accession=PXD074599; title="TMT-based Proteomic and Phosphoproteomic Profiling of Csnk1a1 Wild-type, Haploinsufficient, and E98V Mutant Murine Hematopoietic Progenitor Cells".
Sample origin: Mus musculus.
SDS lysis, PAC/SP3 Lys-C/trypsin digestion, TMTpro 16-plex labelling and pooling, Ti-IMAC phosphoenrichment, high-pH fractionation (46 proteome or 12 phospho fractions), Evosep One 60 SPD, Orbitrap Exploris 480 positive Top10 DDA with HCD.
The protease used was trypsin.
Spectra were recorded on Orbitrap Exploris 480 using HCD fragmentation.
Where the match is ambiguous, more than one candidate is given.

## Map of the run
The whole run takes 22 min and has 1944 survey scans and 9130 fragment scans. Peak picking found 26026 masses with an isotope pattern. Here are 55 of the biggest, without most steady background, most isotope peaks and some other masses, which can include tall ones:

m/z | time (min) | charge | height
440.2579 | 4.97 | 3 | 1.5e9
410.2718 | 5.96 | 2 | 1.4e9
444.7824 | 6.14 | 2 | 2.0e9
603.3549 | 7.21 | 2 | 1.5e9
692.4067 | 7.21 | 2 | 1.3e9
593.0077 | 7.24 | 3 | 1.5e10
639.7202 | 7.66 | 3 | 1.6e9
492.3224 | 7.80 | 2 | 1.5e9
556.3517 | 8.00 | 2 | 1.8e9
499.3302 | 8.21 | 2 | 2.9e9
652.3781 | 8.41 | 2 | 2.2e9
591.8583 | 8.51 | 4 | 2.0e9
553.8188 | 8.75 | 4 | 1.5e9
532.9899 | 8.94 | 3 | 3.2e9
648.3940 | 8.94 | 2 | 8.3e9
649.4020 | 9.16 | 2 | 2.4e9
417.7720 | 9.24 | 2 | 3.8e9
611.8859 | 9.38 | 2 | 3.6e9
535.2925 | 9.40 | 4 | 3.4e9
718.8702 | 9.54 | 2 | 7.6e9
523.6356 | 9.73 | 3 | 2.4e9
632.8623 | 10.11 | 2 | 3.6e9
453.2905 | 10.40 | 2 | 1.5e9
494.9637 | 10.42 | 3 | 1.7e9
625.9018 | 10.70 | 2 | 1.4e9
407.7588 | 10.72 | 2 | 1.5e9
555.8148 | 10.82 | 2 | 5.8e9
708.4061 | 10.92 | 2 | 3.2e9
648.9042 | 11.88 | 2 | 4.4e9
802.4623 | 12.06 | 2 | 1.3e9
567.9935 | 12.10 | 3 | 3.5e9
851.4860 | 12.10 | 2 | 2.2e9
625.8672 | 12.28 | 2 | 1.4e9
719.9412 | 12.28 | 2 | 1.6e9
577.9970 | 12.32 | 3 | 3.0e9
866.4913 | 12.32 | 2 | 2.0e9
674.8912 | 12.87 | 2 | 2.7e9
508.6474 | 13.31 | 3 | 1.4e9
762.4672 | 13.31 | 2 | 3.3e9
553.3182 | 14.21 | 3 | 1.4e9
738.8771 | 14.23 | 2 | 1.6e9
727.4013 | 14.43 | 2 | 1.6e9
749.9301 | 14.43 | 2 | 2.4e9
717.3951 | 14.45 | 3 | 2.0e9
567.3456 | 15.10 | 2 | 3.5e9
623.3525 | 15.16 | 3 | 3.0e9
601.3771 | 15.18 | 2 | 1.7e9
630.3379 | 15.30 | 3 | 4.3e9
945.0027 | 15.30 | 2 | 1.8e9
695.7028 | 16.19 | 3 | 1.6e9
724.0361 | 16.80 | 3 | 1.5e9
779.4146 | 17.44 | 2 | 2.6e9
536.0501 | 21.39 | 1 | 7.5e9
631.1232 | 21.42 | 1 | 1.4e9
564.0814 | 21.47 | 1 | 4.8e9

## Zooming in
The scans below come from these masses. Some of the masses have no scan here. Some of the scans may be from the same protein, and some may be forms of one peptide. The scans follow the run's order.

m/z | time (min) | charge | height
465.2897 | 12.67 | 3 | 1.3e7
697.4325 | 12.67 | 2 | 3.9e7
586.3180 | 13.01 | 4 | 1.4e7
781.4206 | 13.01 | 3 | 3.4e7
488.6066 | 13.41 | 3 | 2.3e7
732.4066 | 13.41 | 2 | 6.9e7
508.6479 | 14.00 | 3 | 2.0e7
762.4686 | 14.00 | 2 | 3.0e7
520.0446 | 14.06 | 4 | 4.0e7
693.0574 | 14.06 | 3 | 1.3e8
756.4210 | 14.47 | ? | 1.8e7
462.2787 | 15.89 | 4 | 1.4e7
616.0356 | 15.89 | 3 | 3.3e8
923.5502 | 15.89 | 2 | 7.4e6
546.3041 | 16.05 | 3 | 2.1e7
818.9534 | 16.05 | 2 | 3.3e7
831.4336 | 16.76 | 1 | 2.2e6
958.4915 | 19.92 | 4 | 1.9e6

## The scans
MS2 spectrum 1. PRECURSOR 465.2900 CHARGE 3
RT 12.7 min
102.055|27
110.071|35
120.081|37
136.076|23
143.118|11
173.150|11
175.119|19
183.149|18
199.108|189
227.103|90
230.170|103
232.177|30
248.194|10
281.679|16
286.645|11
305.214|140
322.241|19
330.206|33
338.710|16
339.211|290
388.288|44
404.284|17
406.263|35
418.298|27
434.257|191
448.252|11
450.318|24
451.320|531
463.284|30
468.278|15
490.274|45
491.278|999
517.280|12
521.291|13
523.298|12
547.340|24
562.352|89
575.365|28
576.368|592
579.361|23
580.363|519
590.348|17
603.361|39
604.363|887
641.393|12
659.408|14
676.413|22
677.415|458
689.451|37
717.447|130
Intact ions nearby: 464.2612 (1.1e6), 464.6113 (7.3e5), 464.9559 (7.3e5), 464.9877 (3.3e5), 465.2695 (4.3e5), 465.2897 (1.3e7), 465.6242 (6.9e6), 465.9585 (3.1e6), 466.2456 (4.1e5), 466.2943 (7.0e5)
Leading candidate: [+304.2071]-EGILPEK[+304.2071]
P(correct): 95%
Ion assignments: 451.320 [y1], 580.363 [y2], 677.415 [y3], 339.211 [y3^2], 434.257 [b1], 491.278 [b2], 604.363 [b3], 717.447 [b4], 562.352 [y2-18], 281.679 [y2-18^2], 659.408 [y3-18], 330.206 [y3-18^2], 406.263 [a1], 463.284 [a2], 576.368 [a3], 689.451 [a4], 199.108 [internal-PE-28], 227.103 [internal-PE], 102.055 [E immonium], 305.214 [whole tag]

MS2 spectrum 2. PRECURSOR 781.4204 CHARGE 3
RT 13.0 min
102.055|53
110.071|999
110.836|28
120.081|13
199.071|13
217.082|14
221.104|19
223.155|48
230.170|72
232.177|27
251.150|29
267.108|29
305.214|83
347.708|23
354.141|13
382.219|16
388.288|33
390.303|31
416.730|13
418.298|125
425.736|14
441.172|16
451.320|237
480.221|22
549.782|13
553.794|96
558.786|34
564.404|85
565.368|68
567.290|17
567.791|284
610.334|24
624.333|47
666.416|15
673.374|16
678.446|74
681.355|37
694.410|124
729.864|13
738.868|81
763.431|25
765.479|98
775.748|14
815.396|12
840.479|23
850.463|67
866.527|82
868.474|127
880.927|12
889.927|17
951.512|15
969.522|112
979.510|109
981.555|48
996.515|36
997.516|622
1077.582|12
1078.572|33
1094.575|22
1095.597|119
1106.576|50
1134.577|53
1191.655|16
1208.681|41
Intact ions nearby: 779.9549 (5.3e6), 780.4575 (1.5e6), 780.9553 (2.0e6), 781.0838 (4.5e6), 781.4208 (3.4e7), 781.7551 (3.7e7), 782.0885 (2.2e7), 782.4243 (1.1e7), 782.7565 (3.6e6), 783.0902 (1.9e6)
Leading candidate: [+304.2071]-LFESSEHINDTSNLK[+304.2071]
P(correct): 99%
Ion assignments: 451.320 [y1], 564.404 [y2], 678.446 [y3], 765.479 [y4], 866.527 [y5], 981.555 [y6], 1095.597 [y7], 1208.681 [y8], 673.374 [y9^2], 418.298 [b1], 565.368 [b2], 694.410 [b3], 868.474 [b5], 997.516 [b6], 1134.577 [b7], 567.791 [b7^2], 624.333 [b8^2], 681.355 [b9^2], 738.868 [b10^2], 889.927 [b13^2], 1077.582 [y7-18], 1078.572 [y7-17], 1191.655 [y8-17], 763.431 [b4-18], 850.463 [b5-18], 979.510 [b6-18], 558.786 [b7-18^2], 729.864 [b10-18^2], 880.927 [b13-18^2], 390.303 [a1], 666.416 [a3], 840.479 [a5], 969.522 [a6], 1106.576 [a7], 775.748 [prec-17^3], 199.071 [internal-ES-18], 217.082 [internal-ES], 223.155 [internal-HI-28], 251.150 [internal-HI], 267.108 [internal-EH], 354.141 [internal-SEH], 441.172 [internal-SSEH], 480.221 [internal-HIND], 102.055 [E immonium], 110.071 [H immonium], 120.081 [F immonium], 305.214 [whole tag]

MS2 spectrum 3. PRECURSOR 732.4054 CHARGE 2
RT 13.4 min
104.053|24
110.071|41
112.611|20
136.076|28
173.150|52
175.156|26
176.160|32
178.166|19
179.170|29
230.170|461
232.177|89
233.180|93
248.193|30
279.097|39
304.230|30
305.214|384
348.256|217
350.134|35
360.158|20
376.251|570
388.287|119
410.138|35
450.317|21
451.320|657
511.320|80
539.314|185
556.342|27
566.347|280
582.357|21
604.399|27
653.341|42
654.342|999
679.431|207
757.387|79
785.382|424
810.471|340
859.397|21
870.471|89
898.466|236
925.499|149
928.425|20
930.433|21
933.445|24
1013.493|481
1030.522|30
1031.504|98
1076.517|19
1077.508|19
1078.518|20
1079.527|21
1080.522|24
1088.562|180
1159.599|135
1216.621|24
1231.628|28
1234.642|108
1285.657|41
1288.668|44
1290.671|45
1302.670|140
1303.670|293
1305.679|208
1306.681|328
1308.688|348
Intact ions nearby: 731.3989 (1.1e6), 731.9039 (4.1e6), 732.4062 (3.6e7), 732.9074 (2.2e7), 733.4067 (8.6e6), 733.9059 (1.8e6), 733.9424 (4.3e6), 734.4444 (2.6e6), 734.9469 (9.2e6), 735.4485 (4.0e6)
Leading candidate: [+304.2071]-AYDMLDK[+304.2071]
P(correct): 99%
Ion assignments: 451.320 [y1], 566.347 [y2], 679.431 [y3], 810.471 [y4], 925.499 [y5], 1088.562 [y6], 376.251 [b1], 539.314 [b2], 654.342 [b3], 785.382 [b4], 898.466 [b5], 1013.493 [b6], 348.256 [a1], 511.320 [a2], 757.387 [a4], 870.471 [a5], 279.097 [internal-YD], 360.158 [internal-DML], 410.138 [internal-YDM], 104.053 [M immonium], 136.076 [Y immonium], 305.214 [whole tag]

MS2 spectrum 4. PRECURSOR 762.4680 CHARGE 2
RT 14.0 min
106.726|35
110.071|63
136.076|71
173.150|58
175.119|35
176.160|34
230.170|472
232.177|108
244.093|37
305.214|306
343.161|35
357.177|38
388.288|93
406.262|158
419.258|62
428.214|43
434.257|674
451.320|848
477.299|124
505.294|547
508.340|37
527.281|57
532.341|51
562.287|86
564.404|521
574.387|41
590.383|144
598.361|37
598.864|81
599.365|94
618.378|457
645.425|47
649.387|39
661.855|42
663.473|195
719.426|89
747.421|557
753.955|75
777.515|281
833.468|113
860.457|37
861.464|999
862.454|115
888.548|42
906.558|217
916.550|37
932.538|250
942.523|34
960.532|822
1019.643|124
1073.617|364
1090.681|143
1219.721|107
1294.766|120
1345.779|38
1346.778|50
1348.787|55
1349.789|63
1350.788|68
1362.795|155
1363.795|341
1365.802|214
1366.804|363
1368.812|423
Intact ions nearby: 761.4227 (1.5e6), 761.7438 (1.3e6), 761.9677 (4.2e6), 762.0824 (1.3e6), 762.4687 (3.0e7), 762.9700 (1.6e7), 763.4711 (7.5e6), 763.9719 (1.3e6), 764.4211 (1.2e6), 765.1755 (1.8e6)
Leading candidate: [+304.2071]-EALENVIK[+304.2071]
P(correct): 99%
Ion assignments: 451.320 [y1], 564.404 [y2], 663.473 [y3], 777.515 [y4], 906.558 [y5], 1019.643 [y6], 1090.681 [y7], 434.257 [b1], 505.294 [b2], 618.378 [b3], 747.421 [b4], 861.464 [b5], 960.532 [b6], 1073.617 [b7], 888.548 [y5-18], 942.523 [b6-18], 406.262 [a1], 477.299 [a2], 590.383 [a3], 719.426 [a4], 833.468 [a5], 932.538 [a6], 753.955 [prec-17^2], 244.093 [internal-EN], 343.161 [internal-ENV], 357.177 [internal-LEN], 428.214 [internal-ALEN], 305.214 [whole tag]

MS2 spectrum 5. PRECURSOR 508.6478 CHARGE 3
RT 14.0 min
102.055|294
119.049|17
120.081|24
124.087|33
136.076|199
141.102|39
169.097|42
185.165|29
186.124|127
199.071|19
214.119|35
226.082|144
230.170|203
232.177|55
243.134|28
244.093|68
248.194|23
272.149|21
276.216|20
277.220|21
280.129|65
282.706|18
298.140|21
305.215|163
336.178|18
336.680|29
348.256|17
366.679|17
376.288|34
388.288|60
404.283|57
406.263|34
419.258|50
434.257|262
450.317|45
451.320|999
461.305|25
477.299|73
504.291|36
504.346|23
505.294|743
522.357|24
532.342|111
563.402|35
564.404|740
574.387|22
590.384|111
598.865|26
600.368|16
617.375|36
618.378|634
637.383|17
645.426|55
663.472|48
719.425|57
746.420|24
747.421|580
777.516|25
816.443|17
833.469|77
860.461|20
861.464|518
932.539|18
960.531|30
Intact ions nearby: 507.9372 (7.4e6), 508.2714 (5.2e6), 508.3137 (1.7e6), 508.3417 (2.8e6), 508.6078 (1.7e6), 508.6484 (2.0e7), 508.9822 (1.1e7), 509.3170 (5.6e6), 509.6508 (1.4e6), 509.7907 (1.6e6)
Same neutral mass as scan 4, in a different charge state and at about the same time. Shared peaks include scan 4's b3, b4, b5, b6, y1, y2, y3 and y4.
Leading candidate: [+304.2071]-EALENVIK[+304.2071]
P(correct): 99%
Ion assignments: 451.320 [y1], 564.404 [y2], 282.706 [y2^2], 663.472 [y3], 777.516 [y4], 434.257 [b1], 505.294 [b2], 618.378 [b3], 747.421 [b4], 861.464 [b5], 960.531 [b6], 600.368 [b3-18], 406.263 [a1], 477.299 [a2], 590.384 [a3], 719.425 [a4], 833.469 [a5], 932.539 [a6], 186.124 [internal-NV-28], 214.119 [internal-NV], 226.082 [internal-EN-18], 243.134 [internal-LE], 244.093 [internal-EN], 102.055 [E immonium], 305.215 [whole tag]

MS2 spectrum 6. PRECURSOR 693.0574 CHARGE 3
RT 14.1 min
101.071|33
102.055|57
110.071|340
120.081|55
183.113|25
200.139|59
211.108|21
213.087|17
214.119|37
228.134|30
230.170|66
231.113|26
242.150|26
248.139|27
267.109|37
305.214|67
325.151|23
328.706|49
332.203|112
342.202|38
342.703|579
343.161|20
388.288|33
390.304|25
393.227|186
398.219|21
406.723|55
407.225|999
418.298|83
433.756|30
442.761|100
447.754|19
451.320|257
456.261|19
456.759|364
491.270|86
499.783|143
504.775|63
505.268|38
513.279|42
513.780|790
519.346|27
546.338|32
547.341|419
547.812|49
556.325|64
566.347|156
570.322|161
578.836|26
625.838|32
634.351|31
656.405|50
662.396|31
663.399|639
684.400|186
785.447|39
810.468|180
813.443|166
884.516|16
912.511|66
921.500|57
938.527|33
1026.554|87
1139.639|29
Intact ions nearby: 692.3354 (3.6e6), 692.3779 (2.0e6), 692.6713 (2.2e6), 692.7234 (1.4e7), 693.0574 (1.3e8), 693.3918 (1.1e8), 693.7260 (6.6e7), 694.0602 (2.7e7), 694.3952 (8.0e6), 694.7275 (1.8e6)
Leading candidate: [+304.2071]-LEHEVNIQFPDK[+304.2071]
P(correct): 99%
Ion assignments: 451.320 [y1], 566.347 [y2], 663.399 [y3], 332.203 [y3^2], 810.468 [y4], 938.527 [y5], 418.298 [b1], 547.341 [b2], 684.400 [b3], 342.703 [b3^2], 813.443 [b4], 407.225 [b4^2], 912.511 [b5], 456.759 [b5^2], 1026.554 [b6], 513.780 [b6^2], 1139.639 [b7], 570.322 [b7^2], 634.351 [b8^2], 921.500 [y5-17], 398.219 [b4-18^2], 447.754 [b5-18^2], 504.775 [b6-18^2], 505.268 [b6-17^2], 625.838 [b8-17^2], 390.304 [a1], 519.346 [a2], 656.405 [a3], 785.447 [a4], 884.516 [a5], 200.139 [internal-NI-28], 213.087 [internal-PD], 214.119 [internal-VN], 228.134 [internal-NI], 242.150 [internal-IQ], 267.109 [internal-EH], 325.151 [internal-EVN-18], 343.161 [internal-EVN], 101.071 [Q immonium], 102.055 [E immonium], 110.071 [H immonium], 120.081 [F immonium], 305.214 [whole tag]

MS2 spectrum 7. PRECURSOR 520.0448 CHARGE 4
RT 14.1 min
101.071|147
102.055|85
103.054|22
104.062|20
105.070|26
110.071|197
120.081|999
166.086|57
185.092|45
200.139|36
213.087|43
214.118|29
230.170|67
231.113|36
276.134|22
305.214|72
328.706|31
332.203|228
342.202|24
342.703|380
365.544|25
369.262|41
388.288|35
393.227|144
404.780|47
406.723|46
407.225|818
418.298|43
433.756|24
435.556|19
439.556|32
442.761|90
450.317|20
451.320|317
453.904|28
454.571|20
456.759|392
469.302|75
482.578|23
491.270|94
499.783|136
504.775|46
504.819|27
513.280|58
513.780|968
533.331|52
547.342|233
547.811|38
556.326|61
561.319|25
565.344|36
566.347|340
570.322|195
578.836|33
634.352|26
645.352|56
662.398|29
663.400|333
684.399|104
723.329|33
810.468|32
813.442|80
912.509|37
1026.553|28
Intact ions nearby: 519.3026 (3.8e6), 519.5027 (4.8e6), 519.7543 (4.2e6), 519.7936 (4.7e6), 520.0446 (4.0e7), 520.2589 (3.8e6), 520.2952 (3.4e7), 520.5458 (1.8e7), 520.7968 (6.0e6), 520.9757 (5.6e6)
Same neutral mass as scan 6, in a different charge state and at about the same time. Shared peaks include scan 6's b6^2, b7^2, b8^2, y1, y2, y3, y3^2 and y4.
Leading candidate: [+304.2071]-LEHEVNIQFPDK[+304.2071]
P(correct): 99%
Ion assignments: 451.320 [y1], 566.347 [y2], 663.400 [y3], 332.203 [y3^2], 810.468 [y4], 418.298 [b1], 547.342 [b2], 684.399 [b3], 342.703 [b3^2], 813.442 [b4], 407.225 [b4^2], 912.509 [b5], 456.759 [b5^2], 1026.553 [b6], 513.780 [b6^2], 570.322 [b7^2], 634.352 [b8^2], 504.775 [b6-18^2], 561.319 [b7-18^2], 185.092 [internal-PD-28], 213.087 [internal-PD], 214.118 [internal-VN], 276.134 [internal-QF], 101.071 [Q immonium], 102.055 [E immonium], 110.071 [H immonium], 120.081 [F immonium], 305.214 [whole tag]

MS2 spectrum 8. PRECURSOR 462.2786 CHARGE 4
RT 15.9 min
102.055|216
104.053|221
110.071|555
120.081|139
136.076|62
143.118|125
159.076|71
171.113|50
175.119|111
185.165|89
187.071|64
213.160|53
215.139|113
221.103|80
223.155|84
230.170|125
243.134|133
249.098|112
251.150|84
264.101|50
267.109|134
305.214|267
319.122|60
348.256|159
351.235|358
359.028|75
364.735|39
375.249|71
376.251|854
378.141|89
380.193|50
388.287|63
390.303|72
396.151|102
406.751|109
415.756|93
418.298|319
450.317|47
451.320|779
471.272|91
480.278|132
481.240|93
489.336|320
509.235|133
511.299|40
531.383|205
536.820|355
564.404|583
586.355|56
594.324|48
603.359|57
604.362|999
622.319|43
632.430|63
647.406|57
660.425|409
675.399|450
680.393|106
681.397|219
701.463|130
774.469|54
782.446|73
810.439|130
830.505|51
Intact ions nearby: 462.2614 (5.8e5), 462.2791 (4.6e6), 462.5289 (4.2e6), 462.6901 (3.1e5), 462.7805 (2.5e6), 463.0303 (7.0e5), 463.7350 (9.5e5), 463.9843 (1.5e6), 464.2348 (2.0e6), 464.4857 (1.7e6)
Leading candidate: [+304.2071]-ALDAVLEEHLK[+304.2071]
P(correct): 99%
Ion assignments: 451.320 [y1], 564.404 [y2], 701.463 [y3], 351.235 [y3^2], 830.505 [y4], 415.756 [y4^2], 480.278 [y5^2], 536.820 [y6^2], 586.355 [y7^2], 376.251 [b1], 489.336 [b2], 604.362 [b3], 675.399 [b4], 774.469 [b5], 406.751 [y4-18^2], 471.272 [y5-18^2], 348.256 [a1], 647.406 [a4], 143.118 [internal-AV-28], 159.076 [internal-DA-28], 171.113 [internal-AV], 185.165 [internal-VL-28], 187.071 [internal-DA], 213.160 [internal-VL], 215.139 [internal-LE-28], 223.155 [internal-HL-28], 243.134 [internal-LE], 249.098 [internal-EH-18], 251.150 [internal-HL], 267.109 [internal-EH], 378.141 [internal-EEH-18], 380.193 [internal-EHL], 396.151 [internal-EEH], 509.235 [internal-LEEH], 102.055 [E immonium], 110.071 [H immonium], 305.214 [whole tag]

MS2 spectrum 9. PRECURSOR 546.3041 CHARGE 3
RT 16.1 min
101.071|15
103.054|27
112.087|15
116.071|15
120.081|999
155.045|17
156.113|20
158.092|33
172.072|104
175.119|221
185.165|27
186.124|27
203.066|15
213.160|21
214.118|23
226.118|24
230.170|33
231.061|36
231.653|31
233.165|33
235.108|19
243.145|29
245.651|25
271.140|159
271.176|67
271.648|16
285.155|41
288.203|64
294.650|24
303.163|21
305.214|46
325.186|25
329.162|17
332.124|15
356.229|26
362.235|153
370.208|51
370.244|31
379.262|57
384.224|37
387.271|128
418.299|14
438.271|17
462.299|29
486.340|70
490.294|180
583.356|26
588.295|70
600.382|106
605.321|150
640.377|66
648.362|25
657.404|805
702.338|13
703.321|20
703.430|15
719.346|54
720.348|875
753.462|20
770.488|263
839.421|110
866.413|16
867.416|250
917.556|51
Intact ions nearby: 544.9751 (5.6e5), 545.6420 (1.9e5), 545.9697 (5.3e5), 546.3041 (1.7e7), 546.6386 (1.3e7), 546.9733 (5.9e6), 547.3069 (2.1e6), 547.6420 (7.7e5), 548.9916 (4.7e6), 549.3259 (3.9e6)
Leading candidate: [+304.2071]-GQDDFLGNVVLR
P(correct): 99%
Ion assignments: 175.119 [y1], 288.203 [y2], 387.271 [y3], 486.340 [y4], 600.382 [y5], 657.404 [y6], 770.488 [y7], 917.556 [y8], 362.235 [b1], 490.294 [b2], 605.321 [b3], 720.348 [b4], 867.416 [b5], 158.092 [y1-17], 271.176 [y2-17], 370.244 [y3-17], 583.356 [y5-17], 640.377 [y6-17], 753.462 [y7-17], 588.295 [b3-17], 702.338 [b4-18], 703.321 [b4-17], 462.299 [a2], 839.421 [a5], 172.072 [internal-GN], 185.165 [internal-VL-28], 186.124 [internal-NV-28], 203.066 [internal-DD-28], 213.160 [internal-VL], 214.118 [internal-NV], 231.061 [internal-DD], 271.140 [internal-GNV], 285.155 [internal-LGN], 370.208 [internal-GNVV], 384.224 [internal-LGNV], 101.071 [Q immonium], 112.087 [R-17 immonium], 120.081 [F immonium], 305.214 [whole tag]

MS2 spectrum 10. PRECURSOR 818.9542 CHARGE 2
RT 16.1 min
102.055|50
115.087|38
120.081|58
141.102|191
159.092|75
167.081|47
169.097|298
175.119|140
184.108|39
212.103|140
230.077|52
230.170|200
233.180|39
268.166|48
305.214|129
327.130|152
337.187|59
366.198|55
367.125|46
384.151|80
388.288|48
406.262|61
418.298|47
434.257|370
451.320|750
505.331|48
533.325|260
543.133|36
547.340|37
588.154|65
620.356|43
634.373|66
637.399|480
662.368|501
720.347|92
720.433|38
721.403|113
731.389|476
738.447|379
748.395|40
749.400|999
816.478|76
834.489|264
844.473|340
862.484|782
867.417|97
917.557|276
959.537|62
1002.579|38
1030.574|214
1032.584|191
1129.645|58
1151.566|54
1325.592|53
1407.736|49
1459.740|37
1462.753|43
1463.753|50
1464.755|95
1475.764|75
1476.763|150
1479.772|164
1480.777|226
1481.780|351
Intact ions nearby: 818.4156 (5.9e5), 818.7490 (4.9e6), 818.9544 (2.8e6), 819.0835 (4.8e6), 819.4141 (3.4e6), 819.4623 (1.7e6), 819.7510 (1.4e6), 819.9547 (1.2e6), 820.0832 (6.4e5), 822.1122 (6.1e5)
The same neutral mass as scan 9, at another charge and at about the same time. The peaks in common include scan 9's b4, b5, y1 and y8.
Leading candidate: [+304.2071]-GQDDFLGNVVLR
P(correct): 90%
Ion assignments: 175.119 [y1], 917.557 [y8], 1032.584 [y9], 720.347 [b4], 867.417 [b5], 1151.566 [b8], 120.081 [F immonium], 305.214 [whole tag]

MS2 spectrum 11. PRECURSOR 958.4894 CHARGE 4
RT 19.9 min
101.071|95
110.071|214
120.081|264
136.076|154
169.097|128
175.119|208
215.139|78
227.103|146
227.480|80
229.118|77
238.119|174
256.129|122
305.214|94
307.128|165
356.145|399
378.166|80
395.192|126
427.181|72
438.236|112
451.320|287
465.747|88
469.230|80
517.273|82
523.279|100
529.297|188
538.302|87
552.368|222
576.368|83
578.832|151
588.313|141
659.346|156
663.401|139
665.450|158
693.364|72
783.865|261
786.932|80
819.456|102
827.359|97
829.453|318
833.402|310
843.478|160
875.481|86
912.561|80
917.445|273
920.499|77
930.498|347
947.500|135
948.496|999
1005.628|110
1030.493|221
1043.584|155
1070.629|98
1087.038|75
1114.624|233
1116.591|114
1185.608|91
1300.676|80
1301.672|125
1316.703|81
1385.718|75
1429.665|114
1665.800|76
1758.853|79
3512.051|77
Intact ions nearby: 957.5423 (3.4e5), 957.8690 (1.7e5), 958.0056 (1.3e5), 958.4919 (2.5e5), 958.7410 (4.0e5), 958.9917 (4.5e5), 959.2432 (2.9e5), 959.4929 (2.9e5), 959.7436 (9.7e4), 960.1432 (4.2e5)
Leading candidate: [+304.2071]-M[+15.9949]MDEFEVNIHVPAPELQSDTIAITGLAANLDR
P(correct): 60%
Lower-ranked matches: [+304.2071]-MM[+15.9949]DEFEVNIHVPAPELQSDTIAITGLAANLDR (prob. 30%)
Positional isomers that this scan does not fully resolve.
Ion assignments for the leading candidate: 175.119 [y1], 517.273 [y4], 588.313 [y5], 659.346 [y6], 829.453 [y8], 930.498 [y9], 1043.584 [y10], 1114.624 [y11], 827.359 [b4], 1429.665 [b9], 783.865 [b10^2], 1665.800 [b11], 833.402 [b11^2], 917.445 [b13^2], 1030.493 [b15^2], 1087.038 [b16^2], 395.192 [internal-PAPE], 101.071 [Q immonium], 110.071 [H immonium], 120.081 [F immonium], 305.214 [whole tag]

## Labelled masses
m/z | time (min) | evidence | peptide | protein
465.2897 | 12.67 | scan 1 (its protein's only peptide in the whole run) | [+304.2071]-EGILPEK[+304.2071] | Ensa (rests on one peptide)
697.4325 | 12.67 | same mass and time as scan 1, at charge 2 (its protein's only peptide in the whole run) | [+304.2071]-EGILPEK[+304.2071] | Ensa (rests on one peptide)
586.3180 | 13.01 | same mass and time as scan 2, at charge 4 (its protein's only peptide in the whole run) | [+304.2071]-LFESSEHINDTSNLK[+304.2071] | Evi2b (rests on one peptide)
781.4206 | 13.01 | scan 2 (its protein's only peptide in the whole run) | [+304.2071]-LFESSEHINDTSNLK[+304.2071] | Evi2b (rests on one peptide)
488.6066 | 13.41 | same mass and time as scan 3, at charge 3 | [+304.2071]-AYDMLDK[+304.2071] | Heatr1
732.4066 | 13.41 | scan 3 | [+304.2071]-AYDMLDK[+304.2071] | Heatr1
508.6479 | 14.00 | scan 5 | [+304.2071]-EALENVIK[+304.2071] | Heatr1
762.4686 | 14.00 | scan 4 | [+304.2071]-EALENVIK[+304.2071] | Heatr1
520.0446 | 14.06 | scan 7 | [+304.2071]-LEHEVNIQFPDK[+304.2071] | Hdlbp
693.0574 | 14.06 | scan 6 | [+304.2071]-LEHEVNIQFPDK[+304.2071] | Hdlbp
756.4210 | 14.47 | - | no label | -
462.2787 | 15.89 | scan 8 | [+304.2071]-ALDAVLEEHLK[+304.2071] | Heatr1
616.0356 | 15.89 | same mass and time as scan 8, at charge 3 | [+304.2071]-ALDAVLEEHLK[+304.2071] | Heatr1
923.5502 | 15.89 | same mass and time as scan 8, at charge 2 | [+304.2071]-ALDAVLEEHLK[+304.2071] | Heatr1
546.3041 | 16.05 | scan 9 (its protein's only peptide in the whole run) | [+304.2071]-GQDDFLGNVVLR | Unc13d (rests on one peptide)
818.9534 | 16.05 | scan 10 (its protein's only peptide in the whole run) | [+304.2071]-GQDDFLGNVVLR | Unc13d (rests on one peptide)
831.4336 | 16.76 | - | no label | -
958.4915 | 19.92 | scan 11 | [+304.2071]-M[+15.9949]MDEFEVNIHVPAPELQSDTIAITGLAANLDR (site uncertain) | Hdlbp

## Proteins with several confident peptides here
- Scans 3, 4, 5 and 8: 3 peptides of HEAT repeat-containing protein 1 (Heatr1, G3X9B1). These scans cover residues 439-449, 642-649 and 1583-1589 of its 2143 residues.
- Scans 6, 7 and 11: 2 peptides of Vigilin (Hdlbp, Q8VDJ3). These scans cover residues 998-1029 and 1080-1091 of its 1268 residues.